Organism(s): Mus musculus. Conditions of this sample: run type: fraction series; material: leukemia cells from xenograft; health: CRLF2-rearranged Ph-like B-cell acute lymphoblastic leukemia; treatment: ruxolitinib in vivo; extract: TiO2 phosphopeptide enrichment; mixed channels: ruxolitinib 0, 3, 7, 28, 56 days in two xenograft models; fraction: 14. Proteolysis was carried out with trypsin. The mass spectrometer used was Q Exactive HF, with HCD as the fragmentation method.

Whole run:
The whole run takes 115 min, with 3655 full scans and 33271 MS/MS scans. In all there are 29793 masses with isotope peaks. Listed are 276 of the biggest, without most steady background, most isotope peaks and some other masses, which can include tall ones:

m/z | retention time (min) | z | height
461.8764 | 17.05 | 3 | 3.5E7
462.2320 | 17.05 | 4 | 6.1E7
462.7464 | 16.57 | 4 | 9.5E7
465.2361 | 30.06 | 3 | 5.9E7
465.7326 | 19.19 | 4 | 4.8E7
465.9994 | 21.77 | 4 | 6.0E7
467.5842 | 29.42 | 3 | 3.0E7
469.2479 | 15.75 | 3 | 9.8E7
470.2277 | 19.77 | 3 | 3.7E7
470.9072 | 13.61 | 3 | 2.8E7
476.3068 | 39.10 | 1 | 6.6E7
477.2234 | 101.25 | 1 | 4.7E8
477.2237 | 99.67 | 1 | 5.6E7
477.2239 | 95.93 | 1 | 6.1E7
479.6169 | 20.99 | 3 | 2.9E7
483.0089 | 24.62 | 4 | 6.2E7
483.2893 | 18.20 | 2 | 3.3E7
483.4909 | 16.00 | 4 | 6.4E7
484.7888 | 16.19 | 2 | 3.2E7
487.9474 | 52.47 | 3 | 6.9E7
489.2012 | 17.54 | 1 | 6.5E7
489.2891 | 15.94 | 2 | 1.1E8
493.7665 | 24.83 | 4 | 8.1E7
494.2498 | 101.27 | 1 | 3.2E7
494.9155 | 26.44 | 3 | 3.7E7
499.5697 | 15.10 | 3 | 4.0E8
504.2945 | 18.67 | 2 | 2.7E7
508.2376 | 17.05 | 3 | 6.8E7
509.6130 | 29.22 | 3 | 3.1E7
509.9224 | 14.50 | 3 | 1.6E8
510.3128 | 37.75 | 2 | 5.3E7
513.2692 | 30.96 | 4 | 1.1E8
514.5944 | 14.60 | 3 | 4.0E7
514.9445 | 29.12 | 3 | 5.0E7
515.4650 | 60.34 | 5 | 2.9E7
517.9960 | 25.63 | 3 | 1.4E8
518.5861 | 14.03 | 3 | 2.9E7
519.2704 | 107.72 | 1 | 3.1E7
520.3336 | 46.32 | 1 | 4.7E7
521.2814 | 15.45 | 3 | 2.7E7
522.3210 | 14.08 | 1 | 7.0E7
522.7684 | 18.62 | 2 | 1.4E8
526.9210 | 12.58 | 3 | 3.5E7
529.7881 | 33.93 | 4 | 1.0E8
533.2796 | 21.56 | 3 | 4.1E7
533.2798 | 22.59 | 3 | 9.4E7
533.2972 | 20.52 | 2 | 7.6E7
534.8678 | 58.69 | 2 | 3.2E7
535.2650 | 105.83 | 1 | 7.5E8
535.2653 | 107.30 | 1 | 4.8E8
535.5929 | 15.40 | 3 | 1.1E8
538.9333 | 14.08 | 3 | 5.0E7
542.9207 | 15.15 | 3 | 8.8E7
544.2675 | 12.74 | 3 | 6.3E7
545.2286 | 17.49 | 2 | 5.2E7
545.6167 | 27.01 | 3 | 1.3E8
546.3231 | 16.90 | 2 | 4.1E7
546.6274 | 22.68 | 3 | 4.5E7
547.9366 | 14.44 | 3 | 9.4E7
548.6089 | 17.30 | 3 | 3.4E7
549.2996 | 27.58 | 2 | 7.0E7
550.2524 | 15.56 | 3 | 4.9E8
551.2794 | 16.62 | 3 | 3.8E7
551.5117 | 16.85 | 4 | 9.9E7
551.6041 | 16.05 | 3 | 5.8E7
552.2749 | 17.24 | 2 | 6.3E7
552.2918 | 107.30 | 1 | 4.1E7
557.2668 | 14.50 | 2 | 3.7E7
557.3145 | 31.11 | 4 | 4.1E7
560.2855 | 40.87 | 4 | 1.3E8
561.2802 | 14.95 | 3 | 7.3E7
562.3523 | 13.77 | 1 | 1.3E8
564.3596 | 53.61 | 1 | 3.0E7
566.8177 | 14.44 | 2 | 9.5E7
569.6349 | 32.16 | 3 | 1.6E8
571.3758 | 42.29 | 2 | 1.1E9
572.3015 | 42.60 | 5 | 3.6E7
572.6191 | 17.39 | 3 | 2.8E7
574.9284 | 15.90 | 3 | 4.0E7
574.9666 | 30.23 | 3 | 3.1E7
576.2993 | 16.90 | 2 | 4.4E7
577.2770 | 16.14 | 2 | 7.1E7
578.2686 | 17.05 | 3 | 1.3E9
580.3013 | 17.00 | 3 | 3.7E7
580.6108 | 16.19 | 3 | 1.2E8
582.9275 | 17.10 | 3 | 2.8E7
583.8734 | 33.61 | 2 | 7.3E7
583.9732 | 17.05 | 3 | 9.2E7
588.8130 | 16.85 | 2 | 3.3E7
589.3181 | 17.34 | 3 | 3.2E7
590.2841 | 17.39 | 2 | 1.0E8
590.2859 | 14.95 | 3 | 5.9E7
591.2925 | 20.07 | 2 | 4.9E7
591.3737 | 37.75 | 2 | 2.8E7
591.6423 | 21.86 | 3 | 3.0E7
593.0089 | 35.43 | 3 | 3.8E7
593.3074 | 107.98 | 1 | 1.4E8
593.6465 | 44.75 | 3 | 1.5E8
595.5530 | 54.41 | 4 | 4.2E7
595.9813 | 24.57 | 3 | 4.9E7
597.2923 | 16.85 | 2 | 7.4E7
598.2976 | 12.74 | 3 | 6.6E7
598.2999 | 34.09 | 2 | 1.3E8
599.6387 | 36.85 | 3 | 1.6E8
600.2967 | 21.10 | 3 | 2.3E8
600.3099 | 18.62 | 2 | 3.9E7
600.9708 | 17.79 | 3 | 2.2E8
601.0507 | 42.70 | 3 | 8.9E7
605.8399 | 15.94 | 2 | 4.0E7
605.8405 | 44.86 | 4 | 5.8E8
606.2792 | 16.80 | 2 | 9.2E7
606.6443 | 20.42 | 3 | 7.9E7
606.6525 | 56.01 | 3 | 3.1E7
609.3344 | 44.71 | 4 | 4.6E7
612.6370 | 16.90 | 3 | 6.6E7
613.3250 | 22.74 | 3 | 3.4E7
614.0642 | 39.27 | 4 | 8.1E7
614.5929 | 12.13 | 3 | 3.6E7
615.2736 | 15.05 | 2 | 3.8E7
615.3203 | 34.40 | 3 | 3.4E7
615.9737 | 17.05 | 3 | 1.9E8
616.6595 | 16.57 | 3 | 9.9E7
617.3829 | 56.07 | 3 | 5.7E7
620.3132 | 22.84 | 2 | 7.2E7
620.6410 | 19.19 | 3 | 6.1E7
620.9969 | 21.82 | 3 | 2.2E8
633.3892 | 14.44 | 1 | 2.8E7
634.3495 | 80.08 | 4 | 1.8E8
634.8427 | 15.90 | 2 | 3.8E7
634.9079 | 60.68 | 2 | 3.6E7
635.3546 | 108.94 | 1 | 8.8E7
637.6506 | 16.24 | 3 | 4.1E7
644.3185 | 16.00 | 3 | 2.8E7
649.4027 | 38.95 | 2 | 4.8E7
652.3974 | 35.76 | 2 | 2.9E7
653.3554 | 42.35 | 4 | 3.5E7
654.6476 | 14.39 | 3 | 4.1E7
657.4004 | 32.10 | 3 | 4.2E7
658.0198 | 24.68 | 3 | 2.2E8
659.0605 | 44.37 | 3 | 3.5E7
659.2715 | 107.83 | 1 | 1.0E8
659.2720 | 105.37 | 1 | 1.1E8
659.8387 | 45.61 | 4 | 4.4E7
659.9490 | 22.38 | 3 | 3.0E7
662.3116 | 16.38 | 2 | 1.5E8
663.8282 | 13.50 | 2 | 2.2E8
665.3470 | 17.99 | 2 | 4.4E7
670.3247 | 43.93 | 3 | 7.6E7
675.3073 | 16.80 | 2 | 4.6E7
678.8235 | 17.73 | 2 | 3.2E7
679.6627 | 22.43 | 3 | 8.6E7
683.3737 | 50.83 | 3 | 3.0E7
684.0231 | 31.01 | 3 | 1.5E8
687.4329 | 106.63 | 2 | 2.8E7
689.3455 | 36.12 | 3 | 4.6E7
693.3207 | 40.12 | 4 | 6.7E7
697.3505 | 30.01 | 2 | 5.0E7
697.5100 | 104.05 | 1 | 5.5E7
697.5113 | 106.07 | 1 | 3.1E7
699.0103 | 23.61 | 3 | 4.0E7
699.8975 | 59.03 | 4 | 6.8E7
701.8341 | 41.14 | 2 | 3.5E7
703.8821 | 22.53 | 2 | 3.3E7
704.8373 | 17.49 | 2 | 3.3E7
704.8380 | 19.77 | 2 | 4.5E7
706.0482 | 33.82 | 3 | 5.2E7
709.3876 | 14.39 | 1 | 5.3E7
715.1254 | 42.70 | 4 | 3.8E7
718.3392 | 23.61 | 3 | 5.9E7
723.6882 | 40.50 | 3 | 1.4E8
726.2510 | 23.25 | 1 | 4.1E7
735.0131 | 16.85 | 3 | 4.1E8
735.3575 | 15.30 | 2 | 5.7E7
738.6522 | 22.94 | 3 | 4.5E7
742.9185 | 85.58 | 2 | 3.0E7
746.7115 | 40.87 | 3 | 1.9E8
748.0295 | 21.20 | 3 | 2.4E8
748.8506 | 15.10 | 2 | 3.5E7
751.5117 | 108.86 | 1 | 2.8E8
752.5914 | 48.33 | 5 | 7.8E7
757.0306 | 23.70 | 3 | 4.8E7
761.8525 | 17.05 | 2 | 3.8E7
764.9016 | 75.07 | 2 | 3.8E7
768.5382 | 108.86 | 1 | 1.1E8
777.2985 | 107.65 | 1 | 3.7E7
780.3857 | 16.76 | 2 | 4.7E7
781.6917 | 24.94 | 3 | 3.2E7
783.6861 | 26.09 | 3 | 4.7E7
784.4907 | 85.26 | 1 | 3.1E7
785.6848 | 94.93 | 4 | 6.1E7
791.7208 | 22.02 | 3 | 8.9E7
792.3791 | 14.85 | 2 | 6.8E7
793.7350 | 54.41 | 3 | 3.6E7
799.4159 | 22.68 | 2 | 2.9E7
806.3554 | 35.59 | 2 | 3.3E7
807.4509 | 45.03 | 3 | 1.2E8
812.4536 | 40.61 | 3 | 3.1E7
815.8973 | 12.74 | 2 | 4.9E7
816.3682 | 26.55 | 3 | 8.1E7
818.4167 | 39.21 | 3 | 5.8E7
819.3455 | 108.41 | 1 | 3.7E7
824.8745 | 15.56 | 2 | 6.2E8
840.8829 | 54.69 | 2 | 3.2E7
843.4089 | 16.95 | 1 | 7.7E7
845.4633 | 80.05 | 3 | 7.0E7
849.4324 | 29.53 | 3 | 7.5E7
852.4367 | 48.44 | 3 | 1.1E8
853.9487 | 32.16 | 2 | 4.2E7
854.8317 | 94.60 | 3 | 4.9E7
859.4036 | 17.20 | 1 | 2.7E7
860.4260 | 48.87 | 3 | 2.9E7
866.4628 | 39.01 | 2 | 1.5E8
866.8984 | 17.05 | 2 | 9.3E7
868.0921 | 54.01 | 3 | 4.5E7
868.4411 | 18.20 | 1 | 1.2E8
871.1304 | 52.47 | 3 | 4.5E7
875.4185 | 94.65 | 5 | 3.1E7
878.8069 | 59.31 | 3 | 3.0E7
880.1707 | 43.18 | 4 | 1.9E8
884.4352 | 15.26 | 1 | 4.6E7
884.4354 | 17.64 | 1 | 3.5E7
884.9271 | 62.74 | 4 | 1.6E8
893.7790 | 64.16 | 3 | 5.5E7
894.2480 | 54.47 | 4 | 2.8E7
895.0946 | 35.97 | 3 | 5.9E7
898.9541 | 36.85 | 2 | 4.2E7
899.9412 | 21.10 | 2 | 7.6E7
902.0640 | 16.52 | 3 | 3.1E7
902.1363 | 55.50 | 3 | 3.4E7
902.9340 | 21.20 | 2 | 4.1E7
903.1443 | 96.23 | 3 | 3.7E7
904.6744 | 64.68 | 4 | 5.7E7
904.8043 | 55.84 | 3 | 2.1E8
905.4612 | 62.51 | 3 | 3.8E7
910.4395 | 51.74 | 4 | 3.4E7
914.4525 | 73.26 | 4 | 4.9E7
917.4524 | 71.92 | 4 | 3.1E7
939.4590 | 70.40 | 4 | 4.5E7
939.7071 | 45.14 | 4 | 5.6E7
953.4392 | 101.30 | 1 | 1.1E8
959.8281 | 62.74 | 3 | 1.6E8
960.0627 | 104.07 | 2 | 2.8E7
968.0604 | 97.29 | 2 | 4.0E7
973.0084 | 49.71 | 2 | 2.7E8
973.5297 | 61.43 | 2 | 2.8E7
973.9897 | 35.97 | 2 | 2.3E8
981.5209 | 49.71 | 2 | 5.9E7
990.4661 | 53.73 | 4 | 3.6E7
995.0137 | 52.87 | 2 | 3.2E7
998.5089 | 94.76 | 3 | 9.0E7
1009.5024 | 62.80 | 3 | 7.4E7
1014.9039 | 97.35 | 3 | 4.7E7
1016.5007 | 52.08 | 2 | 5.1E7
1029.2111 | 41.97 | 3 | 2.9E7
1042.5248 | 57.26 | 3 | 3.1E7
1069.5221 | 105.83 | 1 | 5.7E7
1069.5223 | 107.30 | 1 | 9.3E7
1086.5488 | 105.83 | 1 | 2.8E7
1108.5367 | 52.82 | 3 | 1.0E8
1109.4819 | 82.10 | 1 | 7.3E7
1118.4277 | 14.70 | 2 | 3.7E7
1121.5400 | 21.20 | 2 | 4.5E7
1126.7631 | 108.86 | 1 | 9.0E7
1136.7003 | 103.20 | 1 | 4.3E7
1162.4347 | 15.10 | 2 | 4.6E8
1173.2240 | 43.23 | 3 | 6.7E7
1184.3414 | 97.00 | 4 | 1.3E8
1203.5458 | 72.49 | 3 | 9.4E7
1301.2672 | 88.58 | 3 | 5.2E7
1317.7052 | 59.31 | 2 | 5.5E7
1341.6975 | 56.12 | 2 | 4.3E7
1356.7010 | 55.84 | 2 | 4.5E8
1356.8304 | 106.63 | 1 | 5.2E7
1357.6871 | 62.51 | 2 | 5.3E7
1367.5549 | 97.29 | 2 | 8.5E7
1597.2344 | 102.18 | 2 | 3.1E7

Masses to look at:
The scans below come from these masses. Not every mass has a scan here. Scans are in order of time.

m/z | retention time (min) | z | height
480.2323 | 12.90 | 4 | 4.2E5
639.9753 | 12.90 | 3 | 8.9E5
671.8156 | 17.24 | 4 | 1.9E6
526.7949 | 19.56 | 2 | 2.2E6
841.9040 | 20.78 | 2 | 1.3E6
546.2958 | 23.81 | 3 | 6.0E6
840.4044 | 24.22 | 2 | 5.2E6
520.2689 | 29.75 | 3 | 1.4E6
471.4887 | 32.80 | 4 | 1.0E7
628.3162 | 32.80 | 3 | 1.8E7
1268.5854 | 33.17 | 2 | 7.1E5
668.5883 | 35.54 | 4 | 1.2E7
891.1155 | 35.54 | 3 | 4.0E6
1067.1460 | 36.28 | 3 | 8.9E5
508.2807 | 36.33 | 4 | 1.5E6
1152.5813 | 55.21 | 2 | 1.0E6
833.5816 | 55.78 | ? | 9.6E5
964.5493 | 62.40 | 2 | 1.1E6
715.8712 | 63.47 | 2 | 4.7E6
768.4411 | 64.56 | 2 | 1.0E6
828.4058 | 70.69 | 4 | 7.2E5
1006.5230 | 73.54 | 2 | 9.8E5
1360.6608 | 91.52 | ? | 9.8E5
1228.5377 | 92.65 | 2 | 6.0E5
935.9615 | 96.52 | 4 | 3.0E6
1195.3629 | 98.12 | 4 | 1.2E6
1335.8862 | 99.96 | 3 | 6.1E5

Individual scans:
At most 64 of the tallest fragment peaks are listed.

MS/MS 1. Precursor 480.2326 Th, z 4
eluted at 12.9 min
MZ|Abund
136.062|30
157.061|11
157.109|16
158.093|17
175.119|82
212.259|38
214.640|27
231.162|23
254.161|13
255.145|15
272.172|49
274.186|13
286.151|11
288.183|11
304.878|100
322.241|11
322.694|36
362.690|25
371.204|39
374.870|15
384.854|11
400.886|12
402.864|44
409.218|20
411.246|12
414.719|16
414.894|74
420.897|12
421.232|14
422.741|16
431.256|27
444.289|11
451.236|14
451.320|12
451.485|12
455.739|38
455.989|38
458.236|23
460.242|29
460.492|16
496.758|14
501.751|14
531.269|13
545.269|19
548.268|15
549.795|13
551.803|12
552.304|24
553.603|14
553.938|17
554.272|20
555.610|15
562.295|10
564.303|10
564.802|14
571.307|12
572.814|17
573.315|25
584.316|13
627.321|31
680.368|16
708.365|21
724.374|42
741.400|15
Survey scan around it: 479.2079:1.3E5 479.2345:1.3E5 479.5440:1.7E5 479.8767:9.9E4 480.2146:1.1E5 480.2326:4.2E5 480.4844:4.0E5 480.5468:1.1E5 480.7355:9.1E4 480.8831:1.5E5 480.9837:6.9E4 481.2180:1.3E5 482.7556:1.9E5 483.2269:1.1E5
First choice: (tmtpro)-RNS(ph)SSSSSPSERPR 85%; else (tmtpro)-RNSS(ph)SSSSPSERPR 10%
Same sequence; the site is what is uncertain.
Fragment annotation, assuming the first: 157.109 is y1-H2O, 158.093 is y1-NH3, 175.119 is y1, 214.640 is y3 2+, 231.162 is b1 2+, 254.161 is y2-H2O, 255.145 is y2-NH3, 272.172 is y2, 288.183 is b2 2+, 322.694 is b3-H3PO4 2+, 362.690 is y6-NH3 2+, 371.204 is y6 2+, 411.246 is y3-NH3, 414.719 is y7 2+, 455.739 is precursor-H3PO4 4+, 455.989 is precursor-H3PO4 4+ M+1, 458.236 is y8 2+, 496.758 is b7-H3PO4 2+, 501.751 is y9 2+, 545.269 is y10 2+, 627.321 is y5-NH3, 724.374 is y6-NH3, 741.400 is y6

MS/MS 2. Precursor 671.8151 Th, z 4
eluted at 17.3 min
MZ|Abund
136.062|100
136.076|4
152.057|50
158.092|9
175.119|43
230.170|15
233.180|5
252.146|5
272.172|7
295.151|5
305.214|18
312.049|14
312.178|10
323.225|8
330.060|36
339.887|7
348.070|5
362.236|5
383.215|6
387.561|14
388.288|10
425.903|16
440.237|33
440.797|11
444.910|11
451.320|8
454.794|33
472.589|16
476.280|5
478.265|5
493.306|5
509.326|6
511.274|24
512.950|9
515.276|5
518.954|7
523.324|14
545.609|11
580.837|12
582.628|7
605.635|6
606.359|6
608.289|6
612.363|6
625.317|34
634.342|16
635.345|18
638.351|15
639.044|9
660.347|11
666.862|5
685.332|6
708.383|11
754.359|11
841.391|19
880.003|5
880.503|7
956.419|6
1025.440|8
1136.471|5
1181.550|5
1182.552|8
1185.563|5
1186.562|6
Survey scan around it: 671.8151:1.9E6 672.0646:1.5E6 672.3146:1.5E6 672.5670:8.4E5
First choice: (tmtpro)-GNK(tmtpro)HDDGT(ph)QSDSENAGAHR 50%; else (tmtpro)-GNK(tmtpro)HDDGTQS(ph)DSENAGAHR 50%
Same sequence; the site is what is uncertain.
Fragment annotation, assuming the first: 158.092 is y1-NH3, 175.119 is y1, 295.151 is y2-NH3, 305.214 is intact tag, 312.178 is y2, 362.236 is b1, 383.215 is y3, 387.561 is b5 3+, 425.903 is b6 3+, 440.237 is y4, 444.910 is b7 3+, 454.794 is b3 2+, 476.280 is b2, 511.274 is y5, 523.324 is b4 2+, 580.837 is b5 2+, 608.289 is y6-NH3, 625.317 is y6, 638.351 is b6 2+, 666.862 is b7 2+, 708.383 is b8-H3PO4 2+, 754.359 is y7, 841.391 is y8, 956.419 is y9, 1025.440 is y10-H2O

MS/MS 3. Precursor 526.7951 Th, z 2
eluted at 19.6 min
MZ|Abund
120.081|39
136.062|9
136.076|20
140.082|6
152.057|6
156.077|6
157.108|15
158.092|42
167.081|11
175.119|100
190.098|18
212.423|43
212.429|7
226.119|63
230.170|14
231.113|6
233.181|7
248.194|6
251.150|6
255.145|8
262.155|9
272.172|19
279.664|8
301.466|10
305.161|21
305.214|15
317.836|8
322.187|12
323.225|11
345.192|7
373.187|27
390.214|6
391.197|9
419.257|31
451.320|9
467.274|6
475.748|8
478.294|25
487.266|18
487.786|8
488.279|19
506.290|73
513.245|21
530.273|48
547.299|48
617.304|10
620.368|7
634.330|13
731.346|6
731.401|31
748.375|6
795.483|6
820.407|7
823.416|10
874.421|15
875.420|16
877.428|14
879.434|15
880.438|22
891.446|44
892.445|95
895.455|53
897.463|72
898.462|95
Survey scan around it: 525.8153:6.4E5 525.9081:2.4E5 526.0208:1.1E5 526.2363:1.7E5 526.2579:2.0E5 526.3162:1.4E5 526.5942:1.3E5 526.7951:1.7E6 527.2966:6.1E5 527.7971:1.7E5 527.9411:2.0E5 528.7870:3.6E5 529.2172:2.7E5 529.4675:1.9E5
First choice: no reliable match

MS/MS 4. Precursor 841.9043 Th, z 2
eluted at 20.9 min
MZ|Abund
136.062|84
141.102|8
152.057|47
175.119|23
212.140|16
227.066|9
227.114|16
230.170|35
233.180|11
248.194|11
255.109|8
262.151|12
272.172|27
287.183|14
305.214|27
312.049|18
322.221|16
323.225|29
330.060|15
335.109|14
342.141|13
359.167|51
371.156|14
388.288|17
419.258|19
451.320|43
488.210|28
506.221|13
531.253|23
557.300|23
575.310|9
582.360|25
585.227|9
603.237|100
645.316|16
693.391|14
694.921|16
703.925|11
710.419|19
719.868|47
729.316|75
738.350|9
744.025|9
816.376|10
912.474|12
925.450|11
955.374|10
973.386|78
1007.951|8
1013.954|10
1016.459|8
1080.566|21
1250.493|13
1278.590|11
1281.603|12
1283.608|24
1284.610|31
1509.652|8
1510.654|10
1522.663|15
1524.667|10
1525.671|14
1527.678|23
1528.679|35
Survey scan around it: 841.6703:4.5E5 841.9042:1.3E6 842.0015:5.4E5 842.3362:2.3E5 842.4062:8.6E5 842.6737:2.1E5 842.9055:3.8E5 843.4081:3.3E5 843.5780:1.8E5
First choice: (ac)-SDSRDPASDQMK(tmtpro) 99%
Fragment annotation: 227.066 is b2-H2O, 305.214 is intact tag, 359.167 is internal DSR, 371.156 is internal DPAS, 451.320 is y1, 488.210 is b4, 582.360 is y2, 585.227 is b5-H2O, 603.237 is b5, 693.391 is y3-NH3, 710.419 is y3, 719.868 is y10 2+, 912.474 is y5, 955.374 is b9-H2O, 973.386 is b9, 1080.566 is y7

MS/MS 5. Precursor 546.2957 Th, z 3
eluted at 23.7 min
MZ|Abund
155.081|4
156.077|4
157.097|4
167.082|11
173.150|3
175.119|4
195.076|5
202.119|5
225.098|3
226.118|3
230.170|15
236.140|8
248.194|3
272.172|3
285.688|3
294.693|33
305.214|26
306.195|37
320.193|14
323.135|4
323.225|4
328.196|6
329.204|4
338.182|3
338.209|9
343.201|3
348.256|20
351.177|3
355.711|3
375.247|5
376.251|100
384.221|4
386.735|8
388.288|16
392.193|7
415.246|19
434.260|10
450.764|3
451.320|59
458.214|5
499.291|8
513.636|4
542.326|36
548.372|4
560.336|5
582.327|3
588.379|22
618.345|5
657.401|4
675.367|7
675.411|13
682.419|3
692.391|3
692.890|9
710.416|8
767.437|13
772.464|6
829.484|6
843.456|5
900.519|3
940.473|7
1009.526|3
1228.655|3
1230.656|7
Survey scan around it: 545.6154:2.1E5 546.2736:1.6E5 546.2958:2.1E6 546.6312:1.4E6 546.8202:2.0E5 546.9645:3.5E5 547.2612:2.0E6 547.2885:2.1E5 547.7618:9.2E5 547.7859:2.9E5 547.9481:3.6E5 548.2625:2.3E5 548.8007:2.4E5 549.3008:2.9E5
First choice: (tmtpro)-APS(ph)PAGPSHK(tmtpro) 99%
Fragment annotation: 155.081 is internal GP, 225.098 is internal SH, 226.118 is internal PAG, 294.693 is y2 2+, 305.214 is intact tag, 329.204 is y3-H2O 2+, 338.209 is y3 2+, 348.256 is a1, 376.251 is b1, 386.735 is y4 2+, 415.246 is y5 2+, 450.764 is y6 2+, 451.320 is y1, 499.291 is y7 2+, 513.636 is precursor-H3PO4 3+, 542.326 is b3-H3PO4, 582.327 is y9-H3PO4 2+, 588.379 is y2, 657.401 is y3-H2O, 675.411 is y3, 710.416 is b5-H3PO4, 767.437 is b6-H3PO4, 772.464 is y4, 829.484 is y5, 900.519 is y6

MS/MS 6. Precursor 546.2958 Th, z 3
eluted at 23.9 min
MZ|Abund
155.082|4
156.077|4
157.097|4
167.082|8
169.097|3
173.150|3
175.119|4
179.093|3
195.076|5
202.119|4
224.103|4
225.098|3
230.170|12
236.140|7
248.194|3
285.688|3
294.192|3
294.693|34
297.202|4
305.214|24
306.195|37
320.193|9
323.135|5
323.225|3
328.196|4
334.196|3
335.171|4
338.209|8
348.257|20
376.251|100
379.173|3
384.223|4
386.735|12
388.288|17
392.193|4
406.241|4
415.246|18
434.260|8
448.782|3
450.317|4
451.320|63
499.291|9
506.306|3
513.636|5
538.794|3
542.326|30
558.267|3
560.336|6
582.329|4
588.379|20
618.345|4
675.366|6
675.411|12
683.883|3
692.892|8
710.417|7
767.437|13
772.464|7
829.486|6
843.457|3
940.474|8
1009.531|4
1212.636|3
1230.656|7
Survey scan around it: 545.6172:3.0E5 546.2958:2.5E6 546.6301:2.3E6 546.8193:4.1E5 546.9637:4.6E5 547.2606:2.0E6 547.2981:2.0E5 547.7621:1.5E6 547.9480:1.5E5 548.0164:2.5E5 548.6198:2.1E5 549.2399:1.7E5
The same precursor as scan 5 and at about the same time. Recurring here: scan 5's y2 2+, y3, y3 2+, y4, y4 2+, y5, y5 2+ and y7 2+.
First choice: (tmtpro)-APS(ph)PAGPSHK(tmtpro) 99%
Fragment annotation: 155.082 is internal GP, 169.097 is internal PA, 225.098 is internal SH, 294.693 is y2 2+, 305.214 is intact tag, 338.209 is y3 2+, 348.257 is a1, 376.251 is b1, 379.173 is internal GPSH, 386.735 is y4 2+, 406.241 is y5-H2O 2+, 415.246 is y5 2+, 451.320 is y1, 499.291 is y7 2+, 513.636 is precursor-H3PO4 3+, 542.326 is b3-H3PO4, 582.329 is y9-H3PO4 2+, 588.379 is y2, 675.411 is y3, 710.417 is b5-H3PO4, 767.437 is b6-H3PO4, 772.464 is y4, 829.486 is y5

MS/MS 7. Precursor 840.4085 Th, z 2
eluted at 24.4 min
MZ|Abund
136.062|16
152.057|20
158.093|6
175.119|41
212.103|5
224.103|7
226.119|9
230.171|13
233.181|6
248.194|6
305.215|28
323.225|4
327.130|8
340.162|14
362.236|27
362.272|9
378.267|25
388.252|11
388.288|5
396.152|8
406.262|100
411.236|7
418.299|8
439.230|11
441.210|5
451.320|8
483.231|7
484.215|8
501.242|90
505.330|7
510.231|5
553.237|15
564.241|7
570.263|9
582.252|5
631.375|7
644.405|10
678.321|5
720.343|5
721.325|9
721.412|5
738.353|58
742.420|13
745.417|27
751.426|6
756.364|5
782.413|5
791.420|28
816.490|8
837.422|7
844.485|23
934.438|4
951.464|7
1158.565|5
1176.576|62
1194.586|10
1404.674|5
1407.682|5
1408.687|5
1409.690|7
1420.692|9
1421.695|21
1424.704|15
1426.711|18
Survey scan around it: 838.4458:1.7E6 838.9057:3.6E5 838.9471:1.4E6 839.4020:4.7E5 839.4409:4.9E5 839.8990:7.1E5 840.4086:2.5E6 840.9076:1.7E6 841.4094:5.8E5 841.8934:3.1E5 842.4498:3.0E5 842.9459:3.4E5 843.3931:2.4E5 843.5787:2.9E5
First choice: (tmtpro)-TPQNVPAS(ph)PGGDR 99%
Fragment annotation: 158.093 is y1-NH3, 175.119 is y1, 212.103 is internal PGG, 226.119 is internal PQ, 305.215 is intact tag, 327.130 is internal PGGD, 340.162 is internal PQN, 378.267 is a1, 406.262 is b1, 439.230 is internal PQNV, 483.231 is y5-H2O, 484.215 is y5-NH3, 501.242 is y5, 570.263 is y6-H3PO4, 631.375 is b3, 738.353 is y8-H3PO4, 745.417 is b4, 791.420 is precursor-H3PO4 2+, 816.490 is a5, 837.422 is y9-H3PO4, 844.485 is b5, 951.464 is y10-H3PO4, 1176.576 is y12-H3PO4

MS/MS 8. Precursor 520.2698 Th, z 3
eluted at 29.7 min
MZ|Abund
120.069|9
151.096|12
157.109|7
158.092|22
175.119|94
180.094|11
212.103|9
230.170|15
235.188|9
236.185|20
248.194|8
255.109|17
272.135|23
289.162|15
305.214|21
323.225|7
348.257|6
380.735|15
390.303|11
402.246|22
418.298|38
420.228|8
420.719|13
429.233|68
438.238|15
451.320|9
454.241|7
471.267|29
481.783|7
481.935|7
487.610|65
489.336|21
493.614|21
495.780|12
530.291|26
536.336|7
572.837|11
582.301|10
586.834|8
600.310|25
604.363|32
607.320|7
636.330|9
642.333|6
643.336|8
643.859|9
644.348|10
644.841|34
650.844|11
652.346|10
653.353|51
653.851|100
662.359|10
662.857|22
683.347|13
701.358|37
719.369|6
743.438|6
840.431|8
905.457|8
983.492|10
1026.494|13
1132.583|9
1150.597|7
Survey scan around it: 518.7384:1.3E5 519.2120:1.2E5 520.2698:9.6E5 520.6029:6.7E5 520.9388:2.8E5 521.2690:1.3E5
First choice: (tmtpro)-LADRTES(ph)LNR 99%
Fragment annotation: 157.109 is y1-H2O, 158.092 is y1-NH3, 175.119 is y1, 272.135 is y2-NH3, 289.162 is y2, 305.214 is intact tag, 380.735 is b4 2+, 390.303 is a1, 402.246 is y3, 418.298 is b1, 429.233 is y7-H3PO4 2+, 471.267 is y4-H3PO4, 487.610 is precursor-H3PO4 3+, 489.336 is b2, 495.780 is b6 2+, 530.291 is b7-H3PO4 2+, 586.834 is b8-H3PO4 2+, 600.310 is y5-H3PO4, 604.363 is b3, 643.859 is b9-H3PO4 2+, 701.358 is y6-H3PO4, 743.438 is b4-NH3

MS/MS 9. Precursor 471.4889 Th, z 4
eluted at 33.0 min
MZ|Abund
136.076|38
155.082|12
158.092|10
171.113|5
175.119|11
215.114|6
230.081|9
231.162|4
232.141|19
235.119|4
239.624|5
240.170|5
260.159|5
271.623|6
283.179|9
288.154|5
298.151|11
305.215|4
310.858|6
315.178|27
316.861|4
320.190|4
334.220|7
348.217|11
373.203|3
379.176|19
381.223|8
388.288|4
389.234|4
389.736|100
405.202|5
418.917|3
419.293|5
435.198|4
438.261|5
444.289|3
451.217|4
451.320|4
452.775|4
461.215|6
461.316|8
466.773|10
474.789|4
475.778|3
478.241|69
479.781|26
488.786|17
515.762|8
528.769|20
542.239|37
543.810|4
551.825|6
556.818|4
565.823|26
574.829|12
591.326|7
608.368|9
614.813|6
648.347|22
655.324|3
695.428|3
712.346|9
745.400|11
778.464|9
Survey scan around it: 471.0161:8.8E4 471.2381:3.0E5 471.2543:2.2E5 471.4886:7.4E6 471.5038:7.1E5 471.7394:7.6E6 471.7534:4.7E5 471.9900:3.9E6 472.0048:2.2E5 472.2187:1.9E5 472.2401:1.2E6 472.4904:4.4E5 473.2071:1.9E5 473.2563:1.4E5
First choice: (tmtpro)-RPHT(ph)PTPGIYM(ox)GR 99%
Fragment annotation: 136.076 is Y immonium, 155.082 is internal PG, 158.092 is y1-NH3, 171.113 is internal GI, 175.119 is y1, 215.114 is y2-NH3, 231.162 is b1 2+, 232.141 is y2, 235.119 is internal PH, 239.624 is y4-CH4SO 2+, 271.623 is y4 2+, 305.215 is intact tag, 315.178 is y3-CH4SO, 348.217 is b3 2+, 373.203 is y7-CH4SO 2+, 379.176 is y3, 389.736 is b4-H3PO4 2+, 405.202 is y7 2+, 438.261 is b5-H3PO4 2+, 461.316 is b1, 478.241 is b5-H2O 2+, 488.786 is b6-H3PO4 2+, 528.769 is b6-H2O 2+, 542.239 is y4, 565.823 is b8-H3PO4 2+, 591.326 is y5-CH4SO, 614.813 is b8 2+, 648.347 is y6-CH4SO, 655.324 is y5, 695.428 is b3, 712.346 is y6, 745.400 is y7-CH4SO, 778.464 is b4-H3PO4

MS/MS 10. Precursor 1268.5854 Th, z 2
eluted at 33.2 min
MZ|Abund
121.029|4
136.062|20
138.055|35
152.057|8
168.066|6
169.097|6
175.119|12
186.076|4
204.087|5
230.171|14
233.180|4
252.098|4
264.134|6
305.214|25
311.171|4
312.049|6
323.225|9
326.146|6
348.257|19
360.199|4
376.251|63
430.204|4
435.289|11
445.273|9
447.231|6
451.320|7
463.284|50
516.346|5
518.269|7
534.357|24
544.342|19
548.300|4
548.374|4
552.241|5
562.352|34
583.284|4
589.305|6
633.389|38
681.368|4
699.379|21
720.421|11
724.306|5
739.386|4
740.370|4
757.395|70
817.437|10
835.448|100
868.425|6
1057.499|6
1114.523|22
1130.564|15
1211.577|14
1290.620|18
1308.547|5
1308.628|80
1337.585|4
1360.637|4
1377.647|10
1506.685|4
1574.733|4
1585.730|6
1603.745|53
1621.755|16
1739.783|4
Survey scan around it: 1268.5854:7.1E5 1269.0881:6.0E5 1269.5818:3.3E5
First choice: (tmtpro)-ASVASDPES(ph)PPGGNEPAAASGQR 99%
Fragment annotation: 169.097 is internal PA, 175.119 is y1, 305.214 is intact tag, 311.171 is internal PAAA, 326.146 is internal PGGN, 348.257 is a1, 360.199 is y3, 376.251 is b1, 430.204 is y4-NH3, 435.289 is a2, 445.273 is b2-H2O, 447.231 is y4, 463.284 is b2, 518.269 is y5, 534.357 is a3, 544.342 is b3-H2O, 552.241 is internal PPGGNE, 562.352 is b3, 589.305 is y6, 633.389 is b4, 720.421 is b5, 739.386 is y8-H2O, 740.370 is y8-NH3, 757.395 is y8, 817.437 is b6-H2O, 835.448 is b6, 868.425 is y9-H2O, 1057.499 is y11, 1114.523 is y12, 1130.564 is b9-H3PO4, 1211.577 is y13, 1290.620 is y14-H2O, 1308.628 is y14, 1377.647 is y15-H3PO4, 1506.685 is y16-H3PO4, 1603.745 is y17-H3PO4

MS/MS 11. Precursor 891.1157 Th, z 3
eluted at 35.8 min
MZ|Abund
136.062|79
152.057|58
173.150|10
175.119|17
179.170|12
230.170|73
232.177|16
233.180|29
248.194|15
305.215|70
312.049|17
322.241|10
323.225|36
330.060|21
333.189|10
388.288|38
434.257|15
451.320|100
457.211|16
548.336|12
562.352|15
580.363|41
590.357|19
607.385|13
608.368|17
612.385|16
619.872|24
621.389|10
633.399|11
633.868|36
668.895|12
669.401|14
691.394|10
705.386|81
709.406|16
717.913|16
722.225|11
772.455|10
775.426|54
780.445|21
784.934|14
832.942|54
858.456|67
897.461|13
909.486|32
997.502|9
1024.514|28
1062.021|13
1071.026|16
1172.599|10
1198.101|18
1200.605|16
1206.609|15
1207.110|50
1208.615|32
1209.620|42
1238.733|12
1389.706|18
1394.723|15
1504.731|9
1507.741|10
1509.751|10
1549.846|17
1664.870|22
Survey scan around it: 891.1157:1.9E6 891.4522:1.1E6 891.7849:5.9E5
First choice: (tmtpro)-ERDK(tmtpro)EVS(ph)DDEAEEK(tmtpro) 99%
Fragment annotation: 305.215 is intact tag, 434.257 is b1, 451.320 is y1, 548.336 is internal DK(tmtpro), 562.352 is y2-H2O, 580.363 is y2, 590.357 is b2, 633.868 is b5 2+, 691.394 is y3-H2O, 705.386 is b3, 709.406 is y3, 717.913 is b7-H3PO4 2+, 775.426 is b8-H3PO4 2+, 780.445 is y4, 832.942 is b9-H3PO4 2+, 858.456 is precursor-H3PO4 3+, 897.461 is b10-H3PO4 2+, 909.486 is y5, 997.502 is b12-H3PO4 2+, 1024.514 is y6, 1062.021 is b13-H3PO4 2+, 1549.846 is b8-H3PO4, 1664.870 is b9-H3PO4

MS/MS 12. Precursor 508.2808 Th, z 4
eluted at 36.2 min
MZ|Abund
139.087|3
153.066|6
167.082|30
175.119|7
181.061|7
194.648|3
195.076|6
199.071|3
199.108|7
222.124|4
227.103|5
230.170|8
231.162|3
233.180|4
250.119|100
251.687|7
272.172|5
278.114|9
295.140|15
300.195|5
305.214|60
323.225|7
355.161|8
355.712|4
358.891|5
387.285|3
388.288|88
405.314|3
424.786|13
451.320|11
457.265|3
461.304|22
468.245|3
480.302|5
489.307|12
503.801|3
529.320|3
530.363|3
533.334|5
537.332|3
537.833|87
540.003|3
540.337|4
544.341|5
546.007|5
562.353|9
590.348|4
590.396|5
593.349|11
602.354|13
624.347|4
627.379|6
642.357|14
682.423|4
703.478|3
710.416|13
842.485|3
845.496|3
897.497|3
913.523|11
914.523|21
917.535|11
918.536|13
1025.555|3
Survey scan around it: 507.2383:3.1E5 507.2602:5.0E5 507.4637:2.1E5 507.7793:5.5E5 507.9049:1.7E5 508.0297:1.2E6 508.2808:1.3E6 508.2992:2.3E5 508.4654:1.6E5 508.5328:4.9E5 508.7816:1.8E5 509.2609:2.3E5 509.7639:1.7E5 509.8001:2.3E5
First choice: no confident match

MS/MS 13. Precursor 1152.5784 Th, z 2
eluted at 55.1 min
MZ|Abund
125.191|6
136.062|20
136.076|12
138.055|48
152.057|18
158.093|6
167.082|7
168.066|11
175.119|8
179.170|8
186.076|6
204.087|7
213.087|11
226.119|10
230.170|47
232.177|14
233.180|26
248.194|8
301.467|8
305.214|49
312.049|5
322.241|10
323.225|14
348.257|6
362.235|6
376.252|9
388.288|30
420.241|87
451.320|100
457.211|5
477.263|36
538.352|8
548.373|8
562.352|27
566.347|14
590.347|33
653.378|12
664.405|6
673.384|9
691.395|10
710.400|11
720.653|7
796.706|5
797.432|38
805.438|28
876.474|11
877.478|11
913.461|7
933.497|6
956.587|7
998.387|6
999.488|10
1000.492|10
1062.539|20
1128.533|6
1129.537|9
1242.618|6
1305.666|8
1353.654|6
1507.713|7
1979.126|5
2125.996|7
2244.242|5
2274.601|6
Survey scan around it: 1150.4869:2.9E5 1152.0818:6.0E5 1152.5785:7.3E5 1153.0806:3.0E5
First choice: (tmtpro)-DGLTNAGELESDSGSDK(tmtpro) isolated at M+1 99%
Fragment annotation: 305.214 is intact tag, 420.241 is b1, 451.320 is y1, 477.263 is b2, 562.352 is a3, 566.347 is y2, 590.347 is b3, 653.378 is y3, 673.384 is b4-H2O, 691.395 is b4, 710.400 is y4, 797.432 is y5, 805.438 is b5, 876.474 is b6, 877.478 is b6 M+1, 933.497 is b7, 999.488 is y7, 1000.492 is y7 M+1, 1062.539 is b8, 1128.533 is y8, 1129.537 is y8 M+1

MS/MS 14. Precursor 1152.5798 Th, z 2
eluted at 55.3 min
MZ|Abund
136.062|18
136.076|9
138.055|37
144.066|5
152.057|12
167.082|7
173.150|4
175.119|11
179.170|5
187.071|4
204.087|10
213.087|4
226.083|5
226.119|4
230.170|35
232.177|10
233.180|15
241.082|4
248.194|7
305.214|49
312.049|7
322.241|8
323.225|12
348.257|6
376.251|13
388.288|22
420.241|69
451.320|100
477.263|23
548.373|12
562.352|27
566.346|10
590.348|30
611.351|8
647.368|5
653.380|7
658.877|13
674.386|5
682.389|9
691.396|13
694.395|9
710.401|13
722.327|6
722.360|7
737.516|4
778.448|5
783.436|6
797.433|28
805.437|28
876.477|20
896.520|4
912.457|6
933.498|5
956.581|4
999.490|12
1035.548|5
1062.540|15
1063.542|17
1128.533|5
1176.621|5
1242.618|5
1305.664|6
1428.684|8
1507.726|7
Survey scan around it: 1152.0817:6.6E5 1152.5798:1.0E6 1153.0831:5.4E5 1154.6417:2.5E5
First choice: (tmtpro)-DGLTNAGELESDSGSDK(tmtpro) isolated at M+1 99%
Fragment annotation: 187.071 is internal GE, 305.214 is intact tag, 420.241 is b1, 451.320 is y1, 477.263 is b2, 562.352 is a3, 566.346 is y2, 590.348 is b3, 653.380 is y3, 691.396 is b4, 710.401 is y4, 797.433 is y5, 805.437 is b5, 876.477 is b6, 912.457 is y6, 933.498 is b7, 999.490 is y7, 1062.540 is b8, 1063.542 is b8 M+1, 1128.533 is y8

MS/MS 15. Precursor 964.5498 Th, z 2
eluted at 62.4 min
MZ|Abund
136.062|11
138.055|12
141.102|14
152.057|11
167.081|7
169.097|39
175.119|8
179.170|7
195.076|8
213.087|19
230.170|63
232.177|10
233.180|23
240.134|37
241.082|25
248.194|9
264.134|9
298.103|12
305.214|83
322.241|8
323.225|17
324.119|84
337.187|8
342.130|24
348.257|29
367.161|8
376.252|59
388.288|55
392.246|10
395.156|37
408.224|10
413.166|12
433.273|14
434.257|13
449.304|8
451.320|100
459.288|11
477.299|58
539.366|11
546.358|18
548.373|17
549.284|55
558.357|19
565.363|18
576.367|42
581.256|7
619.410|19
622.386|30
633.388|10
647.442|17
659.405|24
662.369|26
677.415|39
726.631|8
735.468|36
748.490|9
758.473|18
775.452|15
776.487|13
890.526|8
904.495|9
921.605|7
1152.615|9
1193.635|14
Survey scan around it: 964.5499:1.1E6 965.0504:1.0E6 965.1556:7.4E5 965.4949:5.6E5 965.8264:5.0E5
First choice: (tmtpro)-ATVTVNTSDLGNK(tmtpro) 99%
Fragment annotation: 305.214 is intact tag, 348.257 is a1, 376.252 is b1, 449.304 is a2, 451.320 is y1, 459.288 is b2-H2O, 477.299 is b2, 548.373 is a3, 558.357 is b3-H2O, 565.363 is y2, 576.367 is b3, 622.386 is y3, 659.405 is b4-H2O, 677.415 is b4, 735.468 is y4, 748.490 is a5, 758.473 is b5-H2O, 776.487 is b5, 890.526 is b6, 1152.615 is y8, 1193.635 is b9

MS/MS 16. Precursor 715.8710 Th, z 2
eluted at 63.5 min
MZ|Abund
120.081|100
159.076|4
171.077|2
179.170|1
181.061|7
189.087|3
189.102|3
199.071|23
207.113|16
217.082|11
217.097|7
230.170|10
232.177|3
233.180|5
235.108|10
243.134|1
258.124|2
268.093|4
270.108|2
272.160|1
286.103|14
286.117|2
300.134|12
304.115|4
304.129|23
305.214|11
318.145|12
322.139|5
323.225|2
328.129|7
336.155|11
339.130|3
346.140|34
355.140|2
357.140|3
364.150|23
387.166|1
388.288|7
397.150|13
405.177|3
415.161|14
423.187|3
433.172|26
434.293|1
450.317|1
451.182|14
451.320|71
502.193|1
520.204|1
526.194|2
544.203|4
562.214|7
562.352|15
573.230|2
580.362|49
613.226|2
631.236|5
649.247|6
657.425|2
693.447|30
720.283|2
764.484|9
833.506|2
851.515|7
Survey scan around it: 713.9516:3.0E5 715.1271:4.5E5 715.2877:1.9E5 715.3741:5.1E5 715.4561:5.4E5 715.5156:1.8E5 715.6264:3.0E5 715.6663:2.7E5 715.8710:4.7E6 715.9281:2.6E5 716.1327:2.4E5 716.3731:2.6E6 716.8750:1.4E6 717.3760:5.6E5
First choice: (ac)-SSFSESALEK(tmtpro) 99%
Fragment annotation: 120.081 is F immonium, 159.076 is internal SA, 189.087 is a2, 199.071 is b2-H2O, 207.113 is internal SF-CO, 217.082 is b2, 217.097 is internal SF-H2O, 235.108 is internal SF, 243.134 is internal LE, 272.160 is internal SAL, 286.103 is internal SES-H2O, 304.115 is internal SES, 304.129 is internal SFS-H2O, 305.214 is intact tag, 322.139 is internal SFS, 336.155 is a3, 346.140 is b3-H2O, 364.150 is b3, 423.187 is a4, 433.172 is b4-H2O, 434.293 is y1-NH3, 451.182 is b4, 451.320 is y1, 562.214 is b5-H2O, 562.352 is y2-H2O, 580.362 is y2, 649.247 is b6-H2O, 693.447 is y3, 720.283 is b7-H2O, 764.484 is y4, 833.506 is y5-H2O, 851.515 is y5

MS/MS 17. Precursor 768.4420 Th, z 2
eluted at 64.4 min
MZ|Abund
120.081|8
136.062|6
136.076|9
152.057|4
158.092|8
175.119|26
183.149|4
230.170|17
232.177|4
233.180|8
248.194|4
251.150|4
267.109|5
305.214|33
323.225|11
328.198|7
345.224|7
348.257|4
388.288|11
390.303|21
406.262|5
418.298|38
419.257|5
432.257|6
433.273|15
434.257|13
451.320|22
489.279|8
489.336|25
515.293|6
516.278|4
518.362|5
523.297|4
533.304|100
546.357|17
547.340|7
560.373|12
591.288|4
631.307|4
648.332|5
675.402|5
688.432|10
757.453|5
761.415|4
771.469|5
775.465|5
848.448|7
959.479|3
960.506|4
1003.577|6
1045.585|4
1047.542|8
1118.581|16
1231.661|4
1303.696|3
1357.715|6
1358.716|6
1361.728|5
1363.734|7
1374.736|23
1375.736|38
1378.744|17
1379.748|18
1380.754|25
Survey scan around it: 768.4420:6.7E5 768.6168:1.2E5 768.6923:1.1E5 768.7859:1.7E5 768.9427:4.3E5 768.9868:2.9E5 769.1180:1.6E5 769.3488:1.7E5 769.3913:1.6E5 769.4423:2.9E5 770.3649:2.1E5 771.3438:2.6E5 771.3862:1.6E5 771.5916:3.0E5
First choice: (tmtpro)-LAAQSLDTSGLR 99%
Fragment annotation: 158.092 is y1-NH3, 175.119 is y1, 305.214 is intact tag, 328.198 is y3-NH3, 345.224 is y3, 390.303 is a1, 418.298 is b1, 432.257 is y4, 489.336 is b2, 515.293 is y5-H2O, 516.278 is y5-NH3, 533.304 is y5, 560.373 is b3, 631.307 is y6-NH3, 648.332 is y6, 688.432 is b4, 757.453 is b5-H2O, 761.415 is y7, 775.465 is b5, 848.448 is y8, 959.479 is y9-NH3, 1003.577 is b7, 1047.542 is y10, 1118.581 is y11

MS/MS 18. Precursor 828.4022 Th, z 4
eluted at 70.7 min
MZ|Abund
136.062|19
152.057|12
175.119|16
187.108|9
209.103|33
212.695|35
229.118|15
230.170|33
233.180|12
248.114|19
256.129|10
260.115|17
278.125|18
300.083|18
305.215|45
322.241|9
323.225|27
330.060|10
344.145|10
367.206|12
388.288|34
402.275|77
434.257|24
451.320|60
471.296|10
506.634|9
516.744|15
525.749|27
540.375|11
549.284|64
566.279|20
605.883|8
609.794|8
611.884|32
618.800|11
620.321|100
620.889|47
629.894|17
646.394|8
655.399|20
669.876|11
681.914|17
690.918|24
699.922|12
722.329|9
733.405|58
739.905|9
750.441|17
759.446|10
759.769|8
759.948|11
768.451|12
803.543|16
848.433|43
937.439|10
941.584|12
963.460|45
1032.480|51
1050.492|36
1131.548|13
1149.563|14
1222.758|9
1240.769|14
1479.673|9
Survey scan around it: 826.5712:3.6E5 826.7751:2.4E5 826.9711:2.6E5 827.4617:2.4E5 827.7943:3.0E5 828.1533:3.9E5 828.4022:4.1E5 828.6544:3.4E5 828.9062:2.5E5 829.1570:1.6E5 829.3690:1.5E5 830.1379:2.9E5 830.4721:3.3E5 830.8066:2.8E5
First choice: (tmtpro)-EDALDDSVSSSSVHAS(ph)PLASS(ph)PVRK(tmtpro) isolated at M+1 25%; else (tmtpro)-EDALDDSVSSS(ph)SVHASPLASS(ph)PVRK(tmtpro) isolated at M+1 15%; else (tmtpro)-EDALDDSVSSSS(ph)VHASPLASS(ph)PVRK(tmtpro) isolated at M+1 15%; else (tmtpro)-EDALDDSVSS(ph)SSVHASPLASS(ph)PVRK(tmtpro) isolated at M+1 10%
Same sequence; the site is what is uncertain.
Fragment annotation, assuming the first: 187.108 is internal SV, 209.103 is internal HA, 229.118 is internal LD, 305.215 is intact tag, 344.145 is internal LDD, 402.275 is y4 2+, 434.257 is b1, 451.320 is y1, 549.284 is b2, 620.321 is b3, 620.889 is y9-H3PO4 2+, 669.876 is y9 2+, 733.405 is b4, 739.905 is y11-H3PO4 2+, 803.543 is y4, 848.433 is b5, 937.439 is b16-H3PO4 2+, 963.460 is b6, 1032.480 is b7-H2O, 1050.492 is b7, 1131.548 is b8-H2O, 1149.563 is b8, 1240.769 is y9-H3PO4, 1479.673 is b12-H2O

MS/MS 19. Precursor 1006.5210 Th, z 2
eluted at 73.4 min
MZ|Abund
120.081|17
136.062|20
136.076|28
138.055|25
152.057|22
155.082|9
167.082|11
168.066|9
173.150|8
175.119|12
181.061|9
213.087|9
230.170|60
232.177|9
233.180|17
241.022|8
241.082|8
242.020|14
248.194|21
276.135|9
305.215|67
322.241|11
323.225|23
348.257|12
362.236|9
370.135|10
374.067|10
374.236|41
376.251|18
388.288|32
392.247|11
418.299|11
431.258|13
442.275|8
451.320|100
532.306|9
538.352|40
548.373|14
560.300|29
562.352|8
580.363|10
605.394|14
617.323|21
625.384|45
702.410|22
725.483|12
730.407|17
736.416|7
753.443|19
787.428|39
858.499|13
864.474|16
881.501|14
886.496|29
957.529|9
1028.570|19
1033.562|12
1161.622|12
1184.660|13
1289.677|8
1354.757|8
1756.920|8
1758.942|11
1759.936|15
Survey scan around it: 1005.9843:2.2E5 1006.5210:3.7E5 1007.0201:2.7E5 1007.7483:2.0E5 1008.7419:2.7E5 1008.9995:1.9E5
First choice: (tmtpro)-S(ph)GEGLGVFQQSSK(tmtpro) 99%
Fragment annotation: 120.081 is F immonium, 276.135 is internal FQ, 305.215 is intact tag, 431.258 is b2-H3PO4, 451.320 is y1, 538.352 is y2, 560.300 is b3-H3PO4, 617.323 is b4-H3PO4, 625.384 is y3, 730.407 is b5-H3PO4, 736.416 is y4-NH3, 753.443 is y4, 787.428 is b6-H3PO4, 864.474 is y5-NH3, 881.501 is y5, 886.496 is b7-H3PO4, 957.529 is precursor-H3PO4 2+, 1028.570 is y6, 1033.562 is b8-H3PO4, 1161.622 is b9-H3PO4, 1184.660 is y8, 1289.677 is b10-H3PO4, 1354.757 is y10

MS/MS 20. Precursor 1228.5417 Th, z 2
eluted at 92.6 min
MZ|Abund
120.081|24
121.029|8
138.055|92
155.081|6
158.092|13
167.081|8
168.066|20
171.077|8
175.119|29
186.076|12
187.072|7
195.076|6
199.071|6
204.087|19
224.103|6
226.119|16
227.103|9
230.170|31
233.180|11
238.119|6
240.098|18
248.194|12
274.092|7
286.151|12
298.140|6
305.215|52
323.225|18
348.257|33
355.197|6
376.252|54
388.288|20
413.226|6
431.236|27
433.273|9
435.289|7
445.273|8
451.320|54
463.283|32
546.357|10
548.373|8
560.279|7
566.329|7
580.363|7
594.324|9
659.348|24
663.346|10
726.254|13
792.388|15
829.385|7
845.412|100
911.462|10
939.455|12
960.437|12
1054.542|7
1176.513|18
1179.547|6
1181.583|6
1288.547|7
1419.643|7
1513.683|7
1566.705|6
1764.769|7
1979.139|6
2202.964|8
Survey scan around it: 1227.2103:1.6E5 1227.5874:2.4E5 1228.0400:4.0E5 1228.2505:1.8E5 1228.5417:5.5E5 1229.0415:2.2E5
First choice: (tmtpro)-ASMS(ph)EFLESEDGEVEQQR isolated at M+1 99%
Fragment annotation: 120.081 is F immonium, 158.092 is y1-NH3, 175.119 is y1, 187.072 is internal GE, 286.151 is y2-NH3, 305.215 is intact tag, 348.257 is a1, 376.252 is b1, 413.226 is y3-H2O, 431.236 is y3, 435.289 is a2, 445.273 is b2-H2O, 463.283 is b2, 560.279 is y4, 566.329 is a3, 594.324 is b3, 659.348 is y5, 663.346 is b4-H3PO4, 792.388 is b5-H3PO4, 845.412 is y7, 939.455 is b6-H3PO4, 960.437 is y8, 1176.513 is y10, 1181.583 is b8-H3PO4

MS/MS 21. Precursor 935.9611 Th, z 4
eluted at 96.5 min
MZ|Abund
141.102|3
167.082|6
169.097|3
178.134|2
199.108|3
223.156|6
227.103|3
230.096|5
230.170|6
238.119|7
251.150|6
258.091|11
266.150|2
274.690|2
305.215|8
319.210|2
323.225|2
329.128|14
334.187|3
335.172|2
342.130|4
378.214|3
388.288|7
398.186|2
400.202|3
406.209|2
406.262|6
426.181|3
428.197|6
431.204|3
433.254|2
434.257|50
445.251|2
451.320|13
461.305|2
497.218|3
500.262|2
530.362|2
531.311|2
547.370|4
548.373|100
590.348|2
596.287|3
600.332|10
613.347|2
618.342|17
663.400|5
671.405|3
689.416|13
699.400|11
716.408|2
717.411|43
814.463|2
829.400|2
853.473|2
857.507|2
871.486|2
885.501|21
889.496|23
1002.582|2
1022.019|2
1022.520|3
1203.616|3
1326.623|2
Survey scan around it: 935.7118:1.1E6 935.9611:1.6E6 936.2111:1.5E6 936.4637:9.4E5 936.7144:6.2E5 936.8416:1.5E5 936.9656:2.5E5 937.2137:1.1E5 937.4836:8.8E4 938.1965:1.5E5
First choice: (tmtpro)-EPSVPAPC(cam)AVSAAFERS(ph)PS(ph)PVHLPEDPK(tmtpro) isolated at M+1 65%; else (tmtpro)-EPSVPAPC(cam)AVS(ph)AAFERSPS(ph)PVHLPEDPK(tmtpro) isolated at M+1 15%; else (tmtpro)-EPSVPAPC(cam)AVS(ph)AAFERS(ph)PSPVHLPEDPK(tmtpro) isolated at M+1 10%
Same sequence; the site is what is uncertain.
Fragment annotation, assuming the first: 141.102 is internal PA-CO, 169.097 is internal PA, 199.108 is internal PE-CO, 223.156 is internal HL-CO, 227.103 is internal PE, 230.096 is internal PC(cam)-CO, 251.150 is internal HL, 258.091 is internal PC(cam), 266.150 is internal PAP, 274.690 is y2 2+, 305.215 is intact tag, 329.128 is internal APC(cam), 334.187 is internal PVH, 342.130 is internal PED, 406.262 is a1, 426.181 is internal PAPC(cam), 428.197 is internal PC(cam)AV, 434.257 is b1, 445.251 is y5 2+, 451.320 is y1, 497.218 is internal PAPC(cam)A, 530.362 is y2-H2O, 531.311 is b2, 548.373 is y2, 590.348 is a3, 596.287 is internal PAPC(cam)AV, 600.332 is b3-H2O, 618.342 is b3, 663.400 is y3, 689.416 is a4, 699.400 is b4-H2O, 717.411 is b4, 814.463 is b5, 857.507 is a6, 871.486 is y5-H2O, 885.501 is b6, 889.496 is y5, 1002.582 is y6, 1022.019 is b17-H3PO4 2+, 1022.520 is b17-H3PO4 2+ M+1

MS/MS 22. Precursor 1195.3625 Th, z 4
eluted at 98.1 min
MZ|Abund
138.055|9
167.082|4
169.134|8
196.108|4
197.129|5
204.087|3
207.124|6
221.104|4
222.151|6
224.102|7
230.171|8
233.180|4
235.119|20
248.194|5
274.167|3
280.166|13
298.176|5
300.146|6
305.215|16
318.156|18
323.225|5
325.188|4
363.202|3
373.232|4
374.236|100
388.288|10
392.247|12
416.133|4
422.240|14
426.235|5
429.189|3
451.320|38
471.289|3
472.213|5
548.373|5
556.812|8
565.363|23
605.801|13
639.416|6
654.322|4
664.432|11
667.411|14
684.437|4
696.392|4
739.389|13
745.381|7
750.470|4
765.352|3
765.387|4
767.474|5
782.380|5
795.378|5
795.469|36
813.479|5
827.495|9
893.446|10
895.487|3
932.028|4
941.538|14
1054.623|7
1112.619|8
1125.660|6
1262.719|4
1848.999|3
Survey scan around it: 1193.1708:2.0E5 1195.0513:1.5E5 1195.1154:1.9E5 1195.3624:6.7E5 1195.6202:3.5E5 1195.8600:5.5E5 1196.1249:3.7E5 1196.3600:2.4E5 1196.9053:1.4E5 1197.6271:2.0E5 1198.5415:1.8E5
First choice: (tmtpro)-S(ph)PPVQPHT(ph)PVTISLGTAPSLQNNQPVEFNHAINYVNK(tmtpro) isolated at M+1 80%
Fragment annotation: 280.166 is internal PVT-H2O, 298.176 is internal PVT, 305.215 is intact tag, 325.188 is internal PVQ, 416.133 is internal PHT(ph), 422.240 is internal PPVQ, 426.235 is internal PSLQ, 451.320 is y1, 471.289 is b2-H3PO4, 472.213 is b1, 565.363 is y2, 605.801 is b8-H3PO4 2+, 654.322 is b9-H3PO4 2+, 664.432 is y3, 667.411 is b4-H3PO4, 765.387 is b4, 795.469 is b5-H3PO4, 827.495 is y4, 893.446 is b5, 941.538 is y5, 1054.623 is y6, 1125.660 is y7, 1262.719 is y8, 1848.999 is y13

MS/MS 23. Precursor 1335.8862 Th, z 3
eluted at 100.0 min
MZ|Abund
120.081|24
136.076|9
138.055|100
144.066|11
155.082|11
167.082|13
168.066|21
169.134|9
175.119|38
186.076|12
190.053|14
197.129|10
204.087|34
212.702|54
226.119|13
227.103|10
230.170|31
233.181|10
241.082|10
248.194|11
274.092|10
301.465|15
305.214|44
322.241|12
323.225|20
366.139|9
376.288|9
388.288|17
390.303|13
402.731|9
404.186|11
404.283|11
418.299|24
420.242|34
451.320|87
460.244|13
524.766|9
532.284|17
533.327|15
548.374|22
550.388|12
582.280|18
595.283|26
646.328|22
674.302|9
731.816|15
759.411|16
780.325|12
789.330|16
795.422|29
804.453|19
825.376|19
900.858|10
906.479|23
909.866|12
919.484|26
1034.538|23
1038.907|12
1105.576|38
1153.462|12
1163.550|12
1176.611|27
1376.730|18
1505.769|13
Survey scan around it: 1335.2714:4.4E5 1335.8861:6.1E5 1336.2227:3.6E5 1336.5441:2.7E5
First choice: (tmtpro)-VREDDEDS(ph)DDDGS(ph)DEEIDESLAAQFLNSGNVR 99%
Fragment annotation: 120.081 is F immonium, 175.119 is y1, 305.214 is intact tag, 376.288 is a1, 402.731 is b4 2+, 404.283 is b1, 460.244 is b5 2+, 524.766 is b6 2+, 532.284 is y5, 582.280 is b7 2+, 646.328 is y6, 674.302 is b9-H3PO4 2+, 731.816 is b10-H3PO4 2+, 759.411 is y7, 789.330 is b11-H3PO4 2+, 804.453 is b4, 906.479 is y8, 919.484 is b5, 1034.538 is y9, 1105.576 is y10, 1163.550 is b7, 1176.611 is y11, 1376.730 is y13, 1505.769 is y14

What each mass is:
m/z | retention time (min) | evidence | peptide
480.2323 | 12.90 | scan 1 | (tmtpro)-RNS(ph)SSSSSPSERPR (site uncertain)
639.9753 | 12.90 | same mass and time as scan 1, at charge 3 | (tmtpro)-RNS(ph)SSSSSPSERPR (site uncertain)
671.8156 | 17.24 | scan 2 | (tmtpro)-GNK(tmtpro)HDDGT(ph)QSDSENAGAHR (site uncertain)
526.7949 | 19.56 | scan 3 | not assigned
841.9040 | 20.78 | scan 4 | (ac)-SDSRDPASDQMK(tmtpro)
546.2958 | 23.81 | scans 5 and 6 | (tmtpro)-APS(ph)PAGPSHK(tmtpro)
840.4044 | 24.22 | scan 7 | (tmtpro)-TPQNVPAS(ph)PGGDR
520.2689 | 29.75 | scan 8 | (tmtpro)-LADRTES(ph)LNR
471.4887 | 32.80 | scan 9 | (tmtpro)-RPHT(ph)PTPGIYM(ox)GR
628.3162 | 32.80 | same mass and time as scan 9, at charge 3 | (tmtpro)-RPHT(ph)PTPGIYM(ox)GR
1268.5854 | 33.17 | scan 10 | (tmtpro)-ASVASDPES(ph)PPGGNEPAAASGQR
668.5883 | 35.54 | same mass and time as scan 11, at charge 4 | (tmtpro)-ERDK(tmtpro)EVS(ph)DDEAEEK(tmtpro)
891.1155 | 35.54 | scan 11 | (tmtpro)-ERDK(tmtpro)EVS(ph)DDEAEEK(tmtpro)
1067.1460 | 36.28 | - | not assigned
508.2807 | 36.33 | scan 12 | not assigned
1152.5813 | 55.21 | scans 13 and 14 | (tmtpro)-DGLTNAGELESDSGSDK(tmtpro) isolated at M+1
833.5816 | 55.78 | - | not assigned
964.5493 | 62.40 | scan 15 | (tmtpro)-ATVTVNTSDLGNK(tmtpro)
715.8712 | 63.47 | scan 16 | (ac)-SSFSESALEK(tmtpro)
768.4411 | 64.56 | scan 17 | (tmtpro)-LAAQSLDTSGLR
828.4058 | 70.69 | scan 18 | (tmtpro)-EDALDDSVSSSSVHAS(ph)PLASS(ph)PVRK(tmtpro) isolated at M+1 (only a guess)
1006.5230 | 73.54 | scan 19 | (tmtpro)-S(ph)GEGLGVFQQSSK(tmtpro)
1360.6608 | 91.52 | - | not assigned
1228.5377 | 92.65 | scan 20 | (tmtpro)-ASMS(ph)EFLESEDGEVEQQR isolated at M+1
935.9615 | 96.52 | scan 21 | (tmtpro)-EPSVPAPC(cam)AVSAAFERS(ph)PS(ph)PVHLPEDPK(tmtpro) isolated at M+1 (site uncertain)
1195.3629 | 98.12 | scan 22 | (tmtpro)-S(ph)PPVQPHT(ph)PVTISLGTAPSLQNNQPVEFNHAINYVNK(tmtpro) isolated at M+1 (uncertain)
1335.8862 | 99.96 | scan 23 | (tmtpro)-VREDDEDS(ph)DDDGS(ph)DEEIDESLAAQFLNSGNVR